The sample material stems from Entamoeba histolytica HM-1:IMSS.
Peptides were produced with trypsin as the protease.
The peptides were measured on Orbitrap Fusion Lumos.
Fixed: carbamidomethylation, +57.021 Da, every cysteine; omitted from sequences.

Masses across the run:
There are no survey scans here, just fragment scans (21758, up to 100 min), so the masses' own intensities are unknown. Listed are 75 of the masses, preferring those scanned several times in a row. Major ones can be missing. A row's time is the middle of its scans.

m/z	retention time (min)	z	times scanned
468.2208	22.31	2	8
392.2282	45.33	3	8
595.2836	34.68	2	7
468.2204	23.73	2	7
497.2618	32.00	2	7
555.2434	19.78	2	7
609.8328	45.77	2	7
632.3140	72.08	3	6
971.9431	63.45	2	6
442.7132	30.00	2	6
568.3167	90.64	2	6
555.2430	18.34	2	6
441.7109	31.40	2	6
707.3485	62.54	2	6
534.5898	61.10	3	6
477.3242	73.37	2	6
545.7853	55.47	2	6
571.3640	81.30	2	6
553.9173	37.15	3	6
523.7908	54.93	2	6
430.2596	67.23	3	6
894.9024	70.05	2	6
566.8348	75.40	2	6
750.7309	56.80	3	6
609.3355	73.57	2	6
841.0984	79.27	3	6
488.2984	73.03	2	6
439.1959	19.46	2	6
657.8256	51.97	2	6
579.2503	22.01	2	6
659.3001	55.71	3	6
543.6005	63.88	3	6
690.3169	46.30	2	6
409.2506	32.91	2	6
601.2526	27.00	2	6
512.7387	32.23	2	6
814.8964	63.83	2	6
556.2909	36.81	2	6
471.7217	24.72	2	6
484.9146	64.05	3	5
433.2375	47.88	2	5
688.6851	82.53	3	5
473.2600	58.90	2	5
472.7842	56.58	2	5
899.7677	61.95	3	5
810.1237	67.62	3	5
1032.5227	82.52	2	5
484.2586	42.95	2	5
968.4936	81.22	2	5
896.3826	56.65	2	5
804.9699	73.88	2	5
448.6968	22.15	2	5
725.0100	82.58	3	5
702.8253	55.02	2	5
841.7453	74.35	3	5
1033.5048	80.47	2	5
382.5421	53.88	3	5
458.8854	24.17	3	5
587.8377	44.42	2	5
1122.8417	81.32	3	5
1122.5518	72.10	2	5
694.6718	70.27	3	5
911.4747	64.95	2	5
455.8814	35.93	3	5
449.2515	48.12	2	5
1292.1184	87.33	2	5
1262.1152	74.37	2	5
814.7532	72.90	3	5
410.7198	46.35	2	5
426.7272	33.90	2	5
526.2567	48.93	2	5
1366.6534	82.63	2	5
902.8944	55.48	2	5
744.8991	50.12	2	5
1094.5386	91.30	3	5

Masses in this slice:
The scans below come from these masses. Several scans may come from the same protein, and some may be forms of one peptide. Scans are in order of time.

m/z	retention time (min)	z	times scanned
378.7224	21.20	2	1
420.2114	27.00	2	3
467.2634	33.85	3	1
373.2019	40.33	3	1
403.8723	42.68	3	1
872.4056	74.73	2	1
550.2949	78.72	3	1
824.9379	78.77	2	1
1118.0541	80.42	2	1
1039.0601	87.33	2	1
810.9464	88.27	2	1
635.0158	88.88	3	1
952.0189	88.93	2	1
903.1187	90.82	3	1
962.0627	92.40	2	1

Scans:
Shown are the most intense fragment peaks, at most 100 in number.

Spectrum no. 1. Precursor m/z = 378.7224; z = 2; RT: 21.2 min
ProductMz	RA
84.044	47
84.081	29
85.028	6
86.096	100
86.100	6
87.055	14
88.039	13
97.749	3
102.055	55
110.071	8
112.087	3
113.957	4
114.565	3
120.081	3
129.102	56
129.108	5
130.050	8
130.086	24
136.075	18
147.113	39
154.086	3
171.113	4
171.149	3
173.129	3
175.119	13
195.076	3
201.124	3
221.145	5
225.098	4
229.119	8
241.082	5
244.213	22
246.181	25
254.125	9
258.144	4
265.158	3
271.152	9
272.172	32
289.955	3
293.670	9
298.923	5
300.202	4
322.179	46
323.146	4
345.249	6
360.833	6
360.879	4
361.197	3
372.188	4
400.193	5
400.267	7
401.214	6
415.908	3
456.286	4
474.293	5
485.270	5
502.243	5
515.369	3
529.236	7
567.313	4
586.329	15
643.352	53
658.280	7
Fragment matches:
- y1, 175.119
- y2, 272.172
- y3, 400.267
- y6, 643.352
- y6++, 322.179
- b2, 229.119
- b5, 485.270
- a2, 201.124
- int N[Deamidated]AGK, 372.188
- immonium K-NH3, 84.081
- immonium L/I, 86.096
- immonium R-NH3, 112.087
ID: IN[Deamidated]AGKPR - probable

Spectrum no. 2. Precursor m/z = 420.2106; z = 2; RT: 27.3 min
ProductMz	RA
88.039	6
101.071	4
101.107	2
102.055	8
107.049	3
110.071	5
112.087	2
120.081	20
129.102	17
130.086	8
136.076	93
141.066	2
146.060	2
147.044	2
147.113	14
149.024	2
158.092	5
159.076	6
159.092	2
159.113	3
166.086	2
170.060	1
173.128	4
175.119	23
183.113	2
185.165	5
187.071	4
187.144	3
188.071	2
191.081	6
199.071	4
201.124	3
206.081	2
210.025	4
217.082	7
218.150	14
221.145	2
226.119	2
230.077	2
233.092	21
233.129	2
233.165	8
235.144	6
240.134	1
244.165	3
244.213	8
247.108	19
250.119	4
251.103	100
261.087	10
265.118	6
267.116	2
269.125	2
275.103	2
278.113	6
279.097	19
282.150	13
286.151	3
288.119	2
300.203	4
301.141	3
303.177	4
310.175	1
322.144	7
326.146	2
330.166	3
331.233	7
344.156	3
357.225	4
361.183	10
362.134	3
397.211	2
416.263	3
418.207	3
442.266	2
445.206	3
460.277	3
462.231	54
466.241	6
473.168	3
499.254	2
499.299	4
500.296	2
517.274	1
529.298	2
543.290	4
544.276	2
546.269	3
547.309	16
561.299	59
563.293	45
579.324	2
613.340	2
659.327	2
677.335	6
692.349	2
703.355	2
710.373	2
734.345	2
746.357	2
Fragment matches:
- y1, 147.113
- y2, 218.150
- y3, 331.233
- y4, 460.277
- y5, 547.309
- y6, 710.373
- y1-H2O, 129.102
- y1-NH3, 130.086
- y2-NH3, 201.124
- y4-H2O, 442.266
- y5-H2O, 529.298
- b2-H2O, 275.103
- b3-H2O, 362.134
- a1, 102.055
- a2, 265.118
- int SEI, 330.166
- immonium K, 101.107
- immonium Y, 136.076
ID: EYSEIAK - confident

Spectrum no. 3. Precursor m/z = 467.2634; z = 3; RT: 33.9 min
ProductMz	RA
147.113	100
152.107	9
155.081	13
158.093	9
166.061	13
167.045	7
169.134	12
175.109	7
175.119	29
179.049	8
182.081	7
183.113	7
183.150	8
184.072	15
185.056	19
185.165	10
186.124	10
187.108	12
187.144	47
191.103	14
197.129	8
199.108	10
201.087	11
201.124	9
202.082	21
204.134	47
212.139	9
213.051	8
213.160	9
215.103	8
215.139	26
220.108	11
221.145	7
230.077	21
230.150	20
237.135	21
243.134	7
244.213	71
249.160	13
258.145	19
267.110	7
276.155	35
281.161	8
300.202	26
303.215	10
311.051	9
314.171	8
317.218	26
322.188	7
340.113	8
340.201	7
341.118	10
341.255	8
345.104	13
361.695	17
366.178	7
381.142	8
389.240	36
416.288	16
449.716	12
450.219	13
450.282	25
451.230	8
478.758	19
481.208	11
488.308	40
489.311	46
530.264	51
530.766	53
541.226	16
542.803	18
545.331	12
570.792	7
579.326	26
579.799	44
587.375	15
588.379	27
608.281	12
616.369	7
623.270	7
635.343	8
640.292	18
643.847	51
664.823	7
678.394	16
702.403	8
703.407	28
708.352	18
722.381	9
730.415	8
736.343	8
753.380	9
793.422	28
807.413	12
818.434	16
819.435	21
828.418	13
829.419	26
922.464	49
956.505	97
Fragment matches:
- y1, 147.113
- y2, 204.134
- y3, 317.218
- y4, 416.288
- y5, 545.331
- y6, 616.369
- y7, 730.415
- y9, 956.505
- y9++, 478.758
- y10++, 542.803
- y12++, 643.847
- b2, 215.139
- y2-H2O, 186.124
- y2-NH3, 187.108
- y12-NH3++, 635.343
- b2-H2O, 197.129
- a2, 187.144
- int PENAE, 541.226
- int PENAEV, 640.292
ID: LTTKPENAEVIGK - confident
Likely interfering peptide: NDDVVLEK, charge 2, m/z 466.24; its peaks: b2 230.077, y2 276.155, b3 345.104, y3 389.240, y4 488.308, y5 587.375, y6 702.403

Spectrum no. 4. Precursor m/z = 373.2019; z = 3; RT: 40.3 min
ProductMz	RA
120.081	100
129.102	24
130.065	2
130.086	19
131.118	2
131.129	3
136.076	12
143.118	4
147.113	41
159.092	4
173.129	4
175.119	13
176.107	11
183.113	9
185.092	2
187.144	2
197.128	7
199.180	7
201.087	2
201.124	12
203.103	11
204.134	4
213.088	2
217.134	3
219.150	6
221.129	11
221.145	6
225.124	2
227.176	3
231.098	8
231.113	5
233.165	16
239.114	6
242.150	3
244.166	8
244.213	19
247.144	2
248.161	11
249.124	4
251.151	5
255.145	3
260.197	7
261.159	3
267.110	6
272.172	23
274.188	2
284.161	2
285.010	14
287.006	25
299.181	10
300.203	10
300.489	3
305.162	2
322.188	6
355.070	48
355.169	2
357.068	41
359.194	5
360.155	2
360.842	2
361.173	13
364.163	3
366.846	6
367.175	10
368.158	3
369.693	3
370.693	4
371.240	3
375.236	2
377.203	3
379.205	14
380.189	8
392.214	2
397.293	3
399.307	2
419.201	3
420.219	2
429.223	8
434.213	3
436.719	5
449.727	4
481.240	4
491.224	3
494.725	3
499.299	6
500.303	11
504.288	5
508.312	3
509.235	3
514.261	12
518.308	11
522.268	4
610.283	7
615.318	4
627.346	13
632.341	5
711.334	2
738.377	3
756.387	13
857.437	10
Fragment matches:
- y1, 147.113
- y2, 248.161
- y3, 377.203
- y4, 514.261
- y5, 627.346
- y6, 756.387
- y7, 857.437
- y7++, 429.223
- b2, 261.159
- y1-H2O, 129.102
- y1-NH3, 130.086
- y3-H2O, 359.194
- y4-NH3++, 249.124
- y6-H2O, 738.377
- y6-H2O++, 369.693
- y7-H2O++, 420.219
- a2, 233.165
- int HET, 368.158
- int ELH, 380.189
- int TELH, 481.240
- int ELHE, 509.235
- immonium F, 120.081
ID: LFTELHETK - confident

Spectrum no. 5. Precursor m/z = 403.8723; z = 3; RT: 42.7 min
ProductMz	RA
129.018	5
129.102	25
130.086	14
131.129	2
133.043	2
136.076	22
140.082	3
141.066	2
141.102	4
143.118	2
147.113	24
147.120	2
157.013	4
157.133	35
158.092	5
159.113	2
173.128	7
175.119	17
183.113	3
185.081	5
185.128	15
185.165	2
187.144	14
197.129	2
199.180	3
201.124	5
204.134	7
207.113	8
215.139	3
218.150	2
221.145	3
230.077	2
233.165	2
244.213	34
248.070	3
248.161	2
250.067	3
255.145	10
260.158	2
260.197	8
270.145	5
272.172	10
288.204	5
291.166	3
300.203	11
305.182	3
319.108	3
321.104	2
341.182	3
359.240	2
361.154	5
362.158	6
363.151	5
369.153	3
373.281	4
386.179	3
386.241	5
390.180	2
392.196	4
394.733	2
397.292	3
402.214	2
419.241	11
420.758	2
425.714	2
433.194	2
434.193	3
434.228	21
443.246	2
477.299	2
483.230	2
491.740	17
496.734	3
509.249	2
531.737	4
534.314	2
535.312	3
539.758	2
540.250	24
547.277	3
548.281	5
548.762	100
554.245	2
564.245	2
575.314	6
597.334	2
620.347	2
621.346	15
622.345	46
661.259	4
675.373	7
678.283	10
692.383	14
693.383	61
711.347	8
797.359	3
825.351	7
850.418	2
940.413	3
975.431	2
Fragment matches:
- y1, 175.119
- y2, 272.172
- y3, 419.241
- y4, 548.281
- y5, 711.347
- y6++, 434.228
- y7++, 491.740
- y8++, 548.762
- y1-NH3, 158.092
- y2-NH3, 255.145
- y3-NH3, 402.214
- y6-NH3, 850.418
- y6-NH3++, 425.714
- y7-NH3++, 483.230
- y8-H2O++, 539.758
- y8-NH3++, 540.250
- int NDR, 386.179
- int DRYE, 564.245
- immonium Y, 136.076
ID: INDRYEFPR - confident

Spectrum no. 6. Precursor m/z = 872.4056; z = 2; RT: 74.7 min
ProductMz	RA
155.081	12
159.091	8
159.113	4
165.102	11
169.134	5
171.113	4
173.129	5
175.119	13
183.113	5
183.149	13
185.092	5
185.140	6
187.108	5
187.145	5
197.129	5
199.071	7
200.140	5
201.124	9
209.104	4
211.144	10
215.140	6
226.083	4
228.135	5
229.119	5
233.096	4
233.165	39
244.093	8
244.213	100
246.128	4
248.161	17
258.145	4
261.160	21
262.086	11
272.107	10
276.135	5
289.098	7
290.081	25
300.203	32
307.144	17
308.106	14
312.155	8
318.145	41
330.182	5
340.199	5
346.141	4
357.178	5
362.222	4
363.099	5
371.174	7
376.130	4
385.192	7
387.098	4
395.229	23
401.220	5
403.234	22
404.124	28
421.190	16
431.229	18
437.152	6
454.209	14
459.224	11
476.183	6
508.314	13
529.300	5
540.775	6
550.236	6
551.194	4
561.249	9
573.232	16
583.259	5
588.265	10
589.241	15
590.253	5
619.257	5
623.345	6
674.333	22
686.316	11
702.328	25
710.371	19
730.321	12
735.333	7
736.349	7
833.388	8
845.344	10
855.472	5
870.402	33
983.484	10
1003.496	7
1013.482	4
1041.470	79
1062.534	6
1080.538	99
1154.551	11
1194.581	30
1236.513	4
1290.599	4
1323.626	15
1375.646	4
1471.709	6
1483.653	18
Fragment matches:
- y2, 248.161
- y3, 395.229
- y4, 508.314
- y5, 623.345
- y6, 710.371
- y7, 870.402
- y8, 983.484
- y9, 1080.538
- y9++, 540.775
- y10, 1194.581
- y11, 1323.626
- y12, 1483.653
- b2, 261.160
- b3, 421.190
- b4, 550.236
- b10, 1236.513
- y9-H2O, 1062.534
- a2, 233.165
- int CSD, 363.099
- int PLC, 371.174
- int CEN, 404.124
- int FCE, 437.152
- int LCSD, 476.183
- int FCEN, 551.194
- int PLCSD, 573.232
- int PLCSDI, 686.316
ID: LFCENPLCSDIFTK - confident

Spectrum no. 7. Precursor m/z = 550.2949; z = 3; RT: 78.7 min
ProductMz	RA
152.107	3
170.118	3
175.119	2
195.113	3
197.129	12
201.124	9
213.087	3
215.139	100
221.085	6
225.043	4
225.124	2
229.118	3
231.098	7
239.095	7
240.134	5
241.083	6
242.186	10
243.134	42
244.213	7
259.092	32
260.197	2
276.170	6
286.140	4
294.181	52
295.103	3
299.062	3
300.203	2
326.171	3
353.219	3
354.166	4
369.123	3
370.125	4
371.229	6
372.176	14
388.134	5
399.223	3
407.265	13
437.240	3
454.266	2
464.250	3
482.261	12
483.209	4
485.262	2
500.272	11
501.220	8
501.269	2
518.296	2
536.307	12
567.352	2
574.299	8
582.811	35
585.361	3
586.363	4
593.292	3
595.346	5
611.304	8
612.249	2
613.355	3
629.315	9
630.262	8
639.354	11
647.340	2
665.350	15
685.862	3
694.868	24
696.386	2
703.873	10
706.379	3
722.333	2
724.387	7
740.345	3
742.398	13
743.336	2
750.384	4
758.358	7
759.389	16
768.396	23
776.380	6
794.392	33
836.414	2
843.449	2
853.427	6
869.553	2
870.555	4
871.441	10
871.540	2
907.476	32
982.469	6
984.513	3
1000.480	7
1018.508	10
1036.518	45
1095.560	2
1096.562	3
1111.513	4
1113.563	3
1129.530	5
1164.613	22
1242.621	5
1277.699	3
Fragment matches:
- y2, 294.181
- y3, 407.265
- y4, 536.307
- y5, 665.350
- y6, 794.392
- y7, 907.476
- y8, 1036.518
- y9, 1164.613
- y9++, 582.811
- y10, 1277.699
- y10++, 639.354
- y11++, 703.873
- y12++, 768.396
- b2, 243.134
- b3, 372.176
- b4, 485.262
- b5, 613.355
- b6, 742.398
- b9, 1113.563
- y2-H2O, 276.170
- y4-H2O, 518.296
- y5-H2O, 647.340
- y6-H2O, 776.380
- y8-H2O, 1018.508
- y9-NH3++, 574.299
- y11-H2O++, 694.868
- y12-H2O++, 759.389
- b2-H2O, 225.124
- b3-H2O, 354.166
- b5-H2O, 595.346
- b6-H2O, 724.387
- b9-H2O, 1095.560
- a2, 215.139
- a5, 585.361
- int EE-CO, 231.098
- int EE-H2O, 241.083
- int IK, 242.186
- int EE, 259.092
- int EIK-H2O, 353.219
- int EEE-H2O, 370.125
- int EIK, 371.229
- int EEE, 388.134
- int EEIK, 500.272
- int EIEE, 501.220
ID: LEEIKEIEEEIFK - confident

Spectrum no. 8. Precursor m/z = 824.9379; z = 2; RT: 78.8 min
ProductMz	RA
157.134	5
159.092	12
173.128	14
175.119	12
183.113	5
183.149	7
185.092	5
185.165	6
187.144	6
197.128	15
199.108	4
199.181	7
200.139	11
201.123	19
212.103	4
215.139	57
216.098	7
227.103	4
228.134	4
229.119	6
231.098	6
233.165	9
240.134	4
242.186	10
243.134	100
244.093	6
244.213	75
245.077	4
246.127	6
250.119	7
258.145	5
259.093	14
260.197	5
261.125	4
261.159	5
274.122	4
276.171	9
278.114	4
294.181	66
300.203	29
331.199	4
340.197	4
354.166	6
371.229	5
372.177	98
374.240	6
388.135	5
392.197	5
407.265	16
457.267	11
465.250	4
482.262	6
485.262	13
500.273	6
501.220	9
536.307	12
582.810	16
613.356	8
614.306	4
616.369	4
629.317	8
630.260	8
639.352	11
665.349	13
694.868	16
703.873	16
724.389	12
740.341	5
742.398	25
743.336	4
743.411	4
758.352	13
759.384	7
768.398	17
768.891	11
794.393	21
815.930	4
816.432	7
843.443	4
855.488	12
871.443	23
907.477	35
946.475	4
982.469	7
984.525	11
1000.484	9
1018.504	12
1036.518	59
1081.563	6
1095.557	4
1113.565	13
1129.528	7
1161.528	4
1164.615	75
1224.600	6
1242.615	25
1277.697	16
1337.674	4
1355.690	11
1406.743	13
The same neutral mass as scan 7, in a different charge state and at about the same time. The peaks in common include that scan's y7, y8, y9, y9++, y10, y10++, y11++ and y12++.
Fragment matches:
- y2, 294.181
- y3, 407.265
- y4, 536.307
- y5, 665.349
- y6, 794.393
- y7, 907.477
- y8, 1036.518
- y9, 1164.615
- y9++, 582.810
- y10, 1277.697
- y10++, 639.352
- y11, 1406.743
- y11++, 703.873
- y12++, 768.398
- b2, 243.134
- b3, 372.177
- b4, 485.262
- b5, 613.356
- b6, 742.398
- b7, 855.488
- b8, 984.525
- b9, 1113.565
- b10, 1242.615
- b11, 1355.690
- y2-H2O, 276.171
- y8-H2O, 1018.504
- y11-H2O++, 694.868
- y12-H2O++, 759.384
- b3-H2O, 354.166
- b6-H2O, 724.389
- b9-H2O, 1095.557
- b10-H2O, 1224.600
- b11-H2O, 1337.674
- a2, 215.139
- a4, 457.267
- precursor-H2O++, 815.930
- precursor-NH3++, 816.432
- int EE-CO, 231.098
- int IF-CO, 233.165
- int KE-H2O, 240.134
- int IK, 242.186
- int KE, 258.145
- int EE, 259.093
- int IF, 261.159
- int EIK, 371.229
- int EEE, 388.135
- int EEIK, 500.273
- int EIEE, 501.220
ID: LEEIKEIEEEIFK - confident

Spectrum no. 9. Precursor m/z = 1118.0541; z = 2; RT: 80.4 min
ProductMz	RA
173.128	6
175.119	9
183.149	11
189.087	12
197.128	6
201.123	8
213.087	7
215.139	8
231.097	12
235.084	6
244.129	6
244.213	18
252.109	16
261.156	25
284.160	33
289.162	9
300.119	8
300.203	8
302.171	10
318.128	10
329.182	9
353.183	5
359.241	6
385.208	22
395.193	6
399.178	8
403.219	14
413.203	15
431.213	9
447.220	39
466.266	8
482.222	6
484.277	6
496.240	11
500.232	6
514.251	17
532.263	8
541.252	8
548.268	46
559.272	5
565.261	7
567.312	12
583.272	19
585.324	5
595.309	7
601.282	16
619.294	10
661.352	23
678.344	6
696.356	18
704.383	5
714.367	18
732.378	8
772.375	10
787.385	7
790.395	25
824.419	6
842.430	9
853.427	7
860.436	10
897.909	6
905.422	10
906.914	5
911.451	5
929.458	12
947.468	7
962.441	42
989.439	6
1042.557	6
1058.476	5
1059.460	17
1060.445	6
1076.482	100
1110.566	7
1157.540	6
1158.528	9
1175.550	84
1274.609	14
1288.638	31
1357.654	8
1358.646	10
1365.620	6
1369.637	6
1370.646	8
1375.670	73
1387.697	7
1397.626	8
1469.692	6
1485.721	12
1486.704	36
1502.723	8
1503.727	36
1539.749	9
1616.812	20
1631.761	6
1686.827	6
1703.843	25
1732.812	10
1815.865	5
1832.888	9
Fragment matches:
- y2, 261.156
- y4, 447.220
- y5, 548.268
- y6, 661.352
- y7, 790.395
- y8, 905.422
- y9, 962.441
- y10, 1076.482
- y11, 1175.550
- y12, 1288.638
- y13, 1375.670
- y14, 1503.727
- y15, 1616.812
- y16, 1703.843
- y17, 1832.888
- b2, 189.087
- b3, 302.171
- b4, 403.219
- b5, 532.263
- b6, 619.294
- b7, 732.378
- b8, 860.436
- b9, 947.468
- y2-NH3, 244.129
- y10-H2O, 1058.476
- y10-NH3, 1059.460
- y11-H2O, 1157.540
- y11-NH3, 1158.528
- y13-H2O, 1357.654
- y13-NH3, 1358.646
- y14-H2O, 1485.721
- y14-NH3, 1486.704
- y16-NH3, 1686.827
- y17-NH3, 1815.865
- b3-H2O, 284.160
- b4-H2O, 385.208
- b5-H2O, 514.251
- b6-H2O, 601.282
- b7-H2O, 714.367
- b8-H2O, 842.430
- b9-H2O, 929.458
- a7, 704.383
- int SL-CO, 173.128
- int LT-H2O, 197.128
- int SL, 201.123
- int TE-H2O, 213.087
- int LT, 215.139
- int TE, 231.097
- int TES-H2O, 300.119
- int TES, 318.128
- int SLQ, 329.182
- int SLTE, 431.213
ID: TSLTESLQSLVNGDELTGENK - confident

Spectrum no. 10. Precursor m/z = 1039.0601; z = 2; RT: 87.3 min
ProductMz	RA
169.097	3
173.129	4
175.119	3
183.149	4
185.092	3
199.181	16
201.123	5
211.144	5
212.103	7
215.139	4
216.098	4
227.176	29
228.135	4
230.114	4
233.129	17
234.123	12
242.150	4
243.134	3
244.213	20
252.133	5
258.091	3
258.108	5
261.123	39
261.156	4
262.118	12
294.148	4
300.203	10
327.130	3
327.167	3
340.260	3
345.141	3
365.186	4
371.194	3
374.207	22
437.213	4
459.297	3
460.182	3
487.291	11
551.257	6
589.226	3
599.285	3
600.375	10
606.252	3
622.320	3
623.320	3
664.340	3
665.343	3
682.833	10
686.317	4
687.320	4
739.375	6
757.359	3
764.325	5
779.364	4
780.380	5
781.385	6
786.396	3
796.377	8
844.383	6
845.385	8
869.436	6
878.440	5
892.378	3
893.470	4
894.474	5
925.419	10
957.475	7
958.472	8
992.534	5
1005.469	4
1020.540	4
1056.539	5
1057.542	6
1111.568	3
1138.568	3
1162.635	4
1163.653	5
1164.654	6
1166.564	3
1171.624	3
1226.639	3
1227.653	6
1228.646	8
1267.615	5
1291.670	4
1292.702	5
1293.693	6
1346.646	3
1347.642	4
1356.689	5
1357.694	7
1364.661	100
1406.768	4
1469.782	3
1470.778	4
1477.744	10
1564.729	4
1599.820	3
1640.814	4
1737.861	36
Fragment matches:
- y1, 175.119
- y6, 796.377
- y7, 925.419
- y9, 1166.564
- y10, 1267.615
- y11, 1364.661
- y11++, 682.833
- y12, 1477.744
- y12++, 739.375
- y13, 1640.814
- y14, 1737.861
- y14++, 869.436
- b2, 227.176
- b3, 340.260
- b5, 600.375
- y11-H2O, 1346.646
- y11-NH3, 1347.642
- a2, 199.181
- int PTQ, 327.167
- int QIE, 371.194
- int IPY, 374.207
- int LIPY, 487.291
ID: ILIPYLPTQIESFNICR - confident
Likely interfering peptide: NFSGAELEGLVISASSFAM[Oxidation]K, charge 2, m/z 1037.51; its peaks: b2 262.118, y2 294.148, y3 365.186, y5 599.285, b6 606.252, y6 686.317, y7 757.359, y8 844.383, y9 957.475, y10 1056.539, y12 1226.639

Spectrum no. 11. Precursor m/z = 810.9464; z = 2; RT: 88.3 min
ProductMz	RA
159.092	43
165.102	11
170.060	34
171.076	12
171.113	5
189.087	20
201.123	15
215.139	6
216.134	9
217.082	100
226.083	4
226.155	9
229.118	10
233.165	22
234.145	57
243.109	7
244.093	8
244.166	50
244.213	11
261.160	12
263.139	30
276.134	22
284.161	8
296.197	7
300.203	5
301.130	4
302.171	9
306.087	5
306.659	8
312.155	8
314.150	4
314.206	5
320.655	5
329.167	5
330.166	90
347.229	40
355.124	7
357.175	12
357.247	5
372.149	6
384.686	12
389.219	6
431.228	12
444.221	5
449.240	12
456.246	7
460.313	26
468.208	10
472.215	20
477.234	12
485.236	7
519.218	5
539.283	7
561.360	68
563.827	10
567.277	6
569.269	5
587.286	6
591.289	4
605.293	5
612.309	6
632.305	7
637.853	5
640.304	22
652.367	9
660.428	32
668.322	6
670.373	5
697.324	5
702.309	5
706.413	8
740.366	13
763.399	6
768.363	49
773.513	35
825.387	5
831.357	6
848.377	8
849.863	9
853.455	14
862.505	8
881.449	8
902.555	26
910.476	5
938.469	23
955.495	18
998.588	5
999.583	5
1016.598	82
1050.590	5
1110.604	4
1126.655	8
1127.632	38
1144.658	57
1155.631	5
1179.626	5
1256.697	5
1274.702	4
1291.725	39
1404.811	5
Fragment matches:
- y2, 234.145
- y3, 347.229
- y4, 460.313
- y5, 561.360
- y6, 660.428
- y7, 773.513
- y8, 902.555
- y9, 1016.598
- y10, 1144.658
- y11, 1291.725
- y12, 1404.811
- b2, 217.082
- b3, 330.166
- b4, 477.234
- b5, 605.293
- b7, 848.377
- y2-H2O, 216.134
- y9-H2O, 998.588
- y10-H2O, 1126.655
- y10-NH3, 1127.632
- y10-H2O++, 563.827
- y11-NH3, 1274.702
- y11-NH3++, 637.853
- b3-H2O, 312.155
- b5-H2O, 587.286
- b6-NH3, 702.309
- b7-NH3, 831.357
- a2, 189.087
- a3, 302.171
- a4, 449.240
- int VT, 201.123
- int TL, 215.139
- int NE-H2O, 226.083
- int DL, 229.118
- int LF-CO, 233.165
- int QN, 243.109
- int NE, 244.093
- int LF, 261.160
- int FQ, 276.134
- int LVT-H2O, 296.197
- int LVT, 314.206
- int NEL, 357.175
- int QNE, 372.149
- int LFQ, 389.219
- int NELV, 456.246
- int QNEL, 485.236
- int FQNE, 519.218
- y9-H2O isotope, 999.583
ID: TDLFQNELVTLLSK - confident

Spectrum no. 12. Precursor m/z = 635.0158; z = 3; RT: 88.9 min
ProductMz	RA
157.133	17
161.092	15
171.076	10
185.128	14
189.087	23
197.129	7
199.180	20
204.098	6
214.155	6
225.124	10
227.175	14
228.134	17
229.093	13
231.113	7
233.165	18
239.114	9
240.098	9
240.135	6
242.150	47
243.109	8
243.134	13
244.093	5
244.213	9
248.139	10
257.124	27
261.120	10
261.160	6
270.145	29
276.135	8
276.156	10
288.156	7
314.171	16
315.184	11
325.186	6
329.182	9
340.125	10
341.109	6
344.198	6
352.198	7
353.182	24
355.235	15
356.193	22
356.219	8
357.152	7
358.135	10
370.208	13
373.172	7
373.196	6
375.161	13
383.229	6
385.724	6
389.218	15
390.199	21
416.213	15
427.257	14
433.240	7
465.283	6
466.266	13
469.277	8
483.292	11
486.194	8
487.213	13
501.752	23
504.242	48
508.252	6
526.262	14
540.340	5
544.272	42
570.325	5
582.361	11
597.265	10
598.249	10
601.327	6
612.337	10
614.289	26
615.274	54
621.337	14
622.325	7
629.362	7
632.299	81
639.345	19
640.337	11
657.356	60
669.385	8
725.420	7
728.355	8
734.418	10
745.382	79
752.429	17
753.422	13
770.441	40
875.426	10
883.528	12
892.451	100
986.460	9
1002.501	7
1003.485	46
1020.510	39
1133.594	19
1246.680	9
Fragment matches:
- y2, 276.156
- y3, 390.199
- y4, 504.242
- y5, 632.299
- y6, 745.382
- y6++, 373.196
- y7, 892.451
- y8, 1020.510
- y9, 1133.594
- y10, 1246.680
- b2, 189.087
- b3, 288.156
- b4, 416.213
- b5, 544.272
- b6, 657.356
- b7, 770.441
- b8, 883.528
- y3-NH3, 373.172
- y4-NH3, 487.213
- y5-H2O, 614.289
- y5-NH3, 615.274
- y6-NH3, 728.355
- y7-NH3, 875.426
- y8-H2O, 1002.501
- y8-NH3, 1003.485
- y8-H2O++, 501.752
- b2-H2O, 171.076
- b3-H2O, 270.145
- b5-H2O, 526.262
- b6-H2O, 639.345
- b7-H2O, 752.429
- a2, 161.092
- a6, 629.362
- int IL-CO, 199.180
- int QI-CO, 214.155
- int IL, 227.175
- int VQ, 228.134
- int NN, 229.093
- int FI-CO, 233.165
- int QI, 242.150
- int QN, 243.109
- int NE, 244.093
- int QF-CO, 248.139
- int QQ, 257.124
- int FI, 261.160
- int QF, 276.135
- int TVQ, 329.182
- int NNE-H2O, 340.125
- int QIL, 355.235
- int VQQ, 356.193
- int QNN, 357.152
- int NNE, 358.135
- int QQI, 370.208
- int IQF, 389.218
- int VQQI, 469.277
- int QQIL, 483.292
- int QNNE, 486.194
ID: STVQQILIQFIQNNEK - confident

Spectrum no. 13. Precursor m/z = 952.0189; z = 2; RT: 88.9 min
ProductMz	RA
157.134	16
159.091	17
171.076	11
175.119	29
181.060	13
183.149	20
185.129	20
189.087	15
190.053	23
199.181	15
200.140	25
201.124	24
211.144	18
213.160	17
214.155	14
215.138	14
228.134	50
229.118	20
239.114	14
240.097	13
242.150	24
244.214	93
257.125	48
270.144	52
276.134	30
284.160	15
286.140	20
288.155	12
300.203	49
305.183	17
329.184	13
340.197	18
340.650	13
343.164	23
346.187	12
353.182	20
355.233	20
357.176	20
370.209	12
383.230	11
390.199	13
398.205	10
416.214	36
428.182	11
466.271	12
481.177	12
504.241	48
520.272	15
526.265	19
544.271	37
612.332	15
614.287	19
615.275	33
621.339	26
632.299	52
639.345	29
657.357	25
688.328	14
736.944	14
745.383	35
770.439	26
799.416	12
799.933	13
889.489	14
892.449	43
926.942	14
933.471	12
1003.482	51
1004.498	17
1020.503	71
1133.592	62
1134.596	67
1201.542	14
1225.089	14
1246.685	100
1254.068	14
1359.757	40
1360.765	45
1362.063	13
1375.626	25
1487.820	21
Same neutral mass as scan 12, at another charge and at about the same time. Shared peaks include scan 12's y3, y4, y5, y6, y7, y8, y9 and y10.
Fragment matches:
- y3, 390.199
- y4, 504.241
- y5, 632.299
- y6, 745.383
- y7, 892.449
- y8, 1020.503
- y9, 1133.592
- y10, 1246.685
- y11, 1359.757
- y12, 1487.820
- b2, 189.087
- b3, 288.155
- b4, 416.214
- b5, 544.271
- b6, 657.357
- b7, 770.439
- y5-H2O, 614.287
- y5-NH3, 615.275
- y8-NH3, 1003.482
- y13-NH3++, 799.933
- b2-H2O, 171.076
- b3-H2O, 270.144
- b4-H2O, 398.205
- b5-H2O, 526.265
- b6-H2O, 639.345
- int VQ-CO, 200.140
- int TV, 201.124
- int QI-CO, 214.155
- int VQ, 228.134
- int QI, 242.150
- int QQ, 257.125
- int QF, 276.134
- int TVQ, 329.184
- int QIL, 355.233
- int QQI, 370.209
- y9 isotope, 1134.596
- y11 isotope, 1360.765
ID: STVQQILIQFIQNNEK - confident

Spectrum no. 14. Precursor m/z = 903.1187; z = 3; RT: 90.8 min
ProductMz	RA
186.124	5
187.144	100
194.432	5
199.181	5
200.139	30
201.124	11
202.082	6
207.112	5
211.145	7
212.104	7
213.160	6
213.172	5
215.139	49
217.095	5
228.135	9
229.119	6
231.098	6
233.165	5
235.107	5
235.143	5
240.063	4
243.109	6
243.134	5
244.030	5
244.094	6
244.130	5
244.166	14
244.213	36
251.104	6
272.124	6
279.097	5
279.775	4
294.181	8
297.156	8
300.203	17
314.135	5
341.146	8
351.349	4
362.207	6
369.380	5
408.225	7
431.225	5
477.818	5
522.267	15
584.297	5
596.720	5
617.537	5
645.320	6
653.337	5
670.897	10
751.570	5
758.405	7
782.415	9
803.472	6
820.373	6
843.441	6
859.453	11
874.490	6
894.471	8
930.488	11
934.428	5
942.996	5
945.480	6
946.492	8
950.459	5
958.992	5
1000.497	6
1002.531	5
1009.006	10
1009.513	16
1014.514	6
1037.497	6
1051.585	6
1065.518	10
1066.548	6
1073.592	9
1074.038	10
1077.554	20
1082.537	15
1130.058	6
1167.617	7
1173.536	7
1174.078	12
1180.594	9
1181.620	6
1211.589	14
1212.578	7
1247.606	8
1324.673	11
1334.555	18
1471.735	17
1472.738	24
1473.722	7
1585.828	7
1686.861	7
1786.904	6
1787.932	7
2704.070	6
Fragment matches:
- y2, 294.181
- y3, 408.225
- y4, 522.267
- y6, 782.415
- y7, 945.480
- y8, 1082.537
- y9, 1211.589
- y10, 1324.673
- y11, 1471.735
- y13++, 843.441
- y14, 1786.904
- y16++, 1009.006
- y19++, 1130.058
- b2, 215.139
- b3, 362.207
- y8-NH3, 1065.518
- y16-NH3++, 1000.497
- b4-H2O, 431.225
- a2, 187.144
- int NGA, 243.109
- y16++ isotope, 1009.513
- y11 isotope, 1472.738
ID: TLFSNGATETTIFIEHYFINNFK - confident

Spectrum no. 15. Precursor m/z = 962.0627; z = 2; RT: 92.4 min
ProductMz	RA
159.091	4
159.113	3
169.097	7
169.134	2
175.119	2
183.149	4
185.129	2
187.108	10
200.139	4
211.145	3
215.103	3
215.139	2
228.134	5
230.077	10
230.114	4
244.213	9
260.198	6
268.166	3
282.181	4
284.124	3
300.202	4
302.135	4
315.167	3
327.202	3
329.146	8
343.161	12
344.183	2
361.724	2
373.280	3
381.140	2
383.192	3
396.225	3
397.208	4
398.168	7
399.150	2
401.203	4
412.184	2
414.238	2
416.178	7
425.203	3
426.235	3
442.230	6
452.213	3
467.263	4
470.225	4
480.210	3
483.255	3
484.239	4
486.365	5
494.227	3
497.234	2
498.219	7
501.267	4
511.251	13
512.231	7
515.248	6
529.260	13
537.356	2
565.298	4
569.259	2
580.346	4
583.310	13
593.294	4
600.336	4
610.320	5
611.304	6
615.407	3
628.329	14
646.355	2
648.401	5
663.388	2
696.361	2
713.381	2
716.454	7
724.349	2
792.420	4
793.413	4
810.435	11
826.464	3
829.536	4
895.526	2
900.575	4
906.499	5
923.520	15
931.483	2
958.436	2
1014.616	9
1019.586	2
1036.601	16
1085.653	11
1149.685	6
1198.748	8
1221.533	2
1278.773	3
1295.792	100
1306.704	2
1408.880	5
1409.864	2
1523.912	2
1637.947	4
Fragment matches:
- y2, 260.198
- y3, 373.280
- y4, 486.365
- y5, 615.407
- y6, 716.454
- y7, 829.536
- y8, 900.575
- y9, 1014.616
- y10, 1085.653
- y11, 1198.748
- y12, 1295.792
- y12++, 648.401
- y13, 1408.880
- y15, 1637.947
- b2, 187.108
- b4, 401.203
- b5, 515.248
- b6, 628.329
- y12-NH3, 1278.773
- b2-H2O, 169.097
- b3-H2O, 268.166
- b4-H2O, 383.192
- b5-H2O, 497.234
- b5-NH3, 498.219
- b6-H2O, 610.320
- b6-NH3, 611.304
- a2, 159.113
- a6, 600.336
- int LP-CO, 183.149
- int LA, 185.129
- int NL-CO, 200.139
- int LP, 211.145
- int VD, 215.103
- int LT, 215.139
- int NL, 228.134
- int DN, 230.077
- int PLA, 282.181
- int SVD-H2O, 284.124
- int SVD, 302.135
- int VDN, 329.146
- int DNL, 343.161
- int LTE, 344.183
- int PLAN, 396.225
- int SVDN, 416.178
- int VDNL, 442.230
- int PLANA, 467.263
- int PLANAL, 580.346
ID: VSVDNLPLANALTELIIK - confident

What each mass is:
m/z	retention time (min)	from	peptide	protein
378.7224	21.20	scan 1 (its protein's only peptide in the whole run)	IN[Deamidated]AGKPR	Rho GTPase activating protein, putative (C4M7G0) (rests on one peptide)
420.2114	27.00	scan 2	EYSEIAK	ubiquitinyl hydrolase 1 (C4LTF7)
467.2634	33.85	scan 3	LTTKPENAEVIGK	ubiquitinyl hydrolase 1 (C4LTF7)
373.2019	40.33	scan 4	LFTELHETK	ubiquitinyl hydrolase 1 (C4LTF7)
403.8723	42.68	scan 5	INDRYEFPR	ubiquitinyl hydrolase 1 (C4LTF7)
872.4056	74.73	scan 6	LFCENPLCSDIFTK	ubiquitinyl hydrolase 1 (C4LTF7)
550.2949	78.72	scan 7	LEEIKEIEEEIFK	ubiquitinyl hydrolase 1 (C4LTF7)
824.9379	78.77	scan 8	LEEIKEIEEEIFK	ubiquitinyl hydrolase 1 (C4LTF7)
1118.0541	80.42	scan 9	TSLTESLQSLVNGDELTGENK	ubiquitinyl hydrolase 1 (C4LTF7)
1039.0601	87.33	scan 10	ILIPYLPTQIESFNICR	ubiquitinyl hydrolase 1 (C4LTF7)
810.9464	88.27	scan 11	TDLFQNELVTLLSK	ubiquitinyl hydrolase 1 (C4LTF7)
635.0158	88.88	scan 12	STVQQILIQFIQNNEK	ubiquitinyl hydrolase 1 (C4LTF7)
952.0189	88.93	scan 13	STVQQILIQFIQNNEK	ubiquitinyl hydrolase 1 (C4LTF7)
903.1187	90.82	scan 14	TLFSNGATETTIFIEHYFINNFK	ubiquitinyl hydrolase 1 (C4LTF7)
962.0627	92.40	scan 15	VSVDNLPLANALTELIIK	ubiquitinyl hydrolase 1 (C4LTF7)

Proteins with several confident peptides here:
- Scans 2, 3, 4, 5, 6, 7, 8, 9, 10, 11, 12, 13, 14 and 15: 12 peptides of ubiquitinyl hydrolase 1 (EHI_045440, C4LTF7). These scans cover residues 142-164, 185-191, 343-351, 448-468, 512-520, 736-749, 833-846, 918-935, 1020-1035, 1314-1330, 1384-1396 and 1439-1451 of its 1477 residues.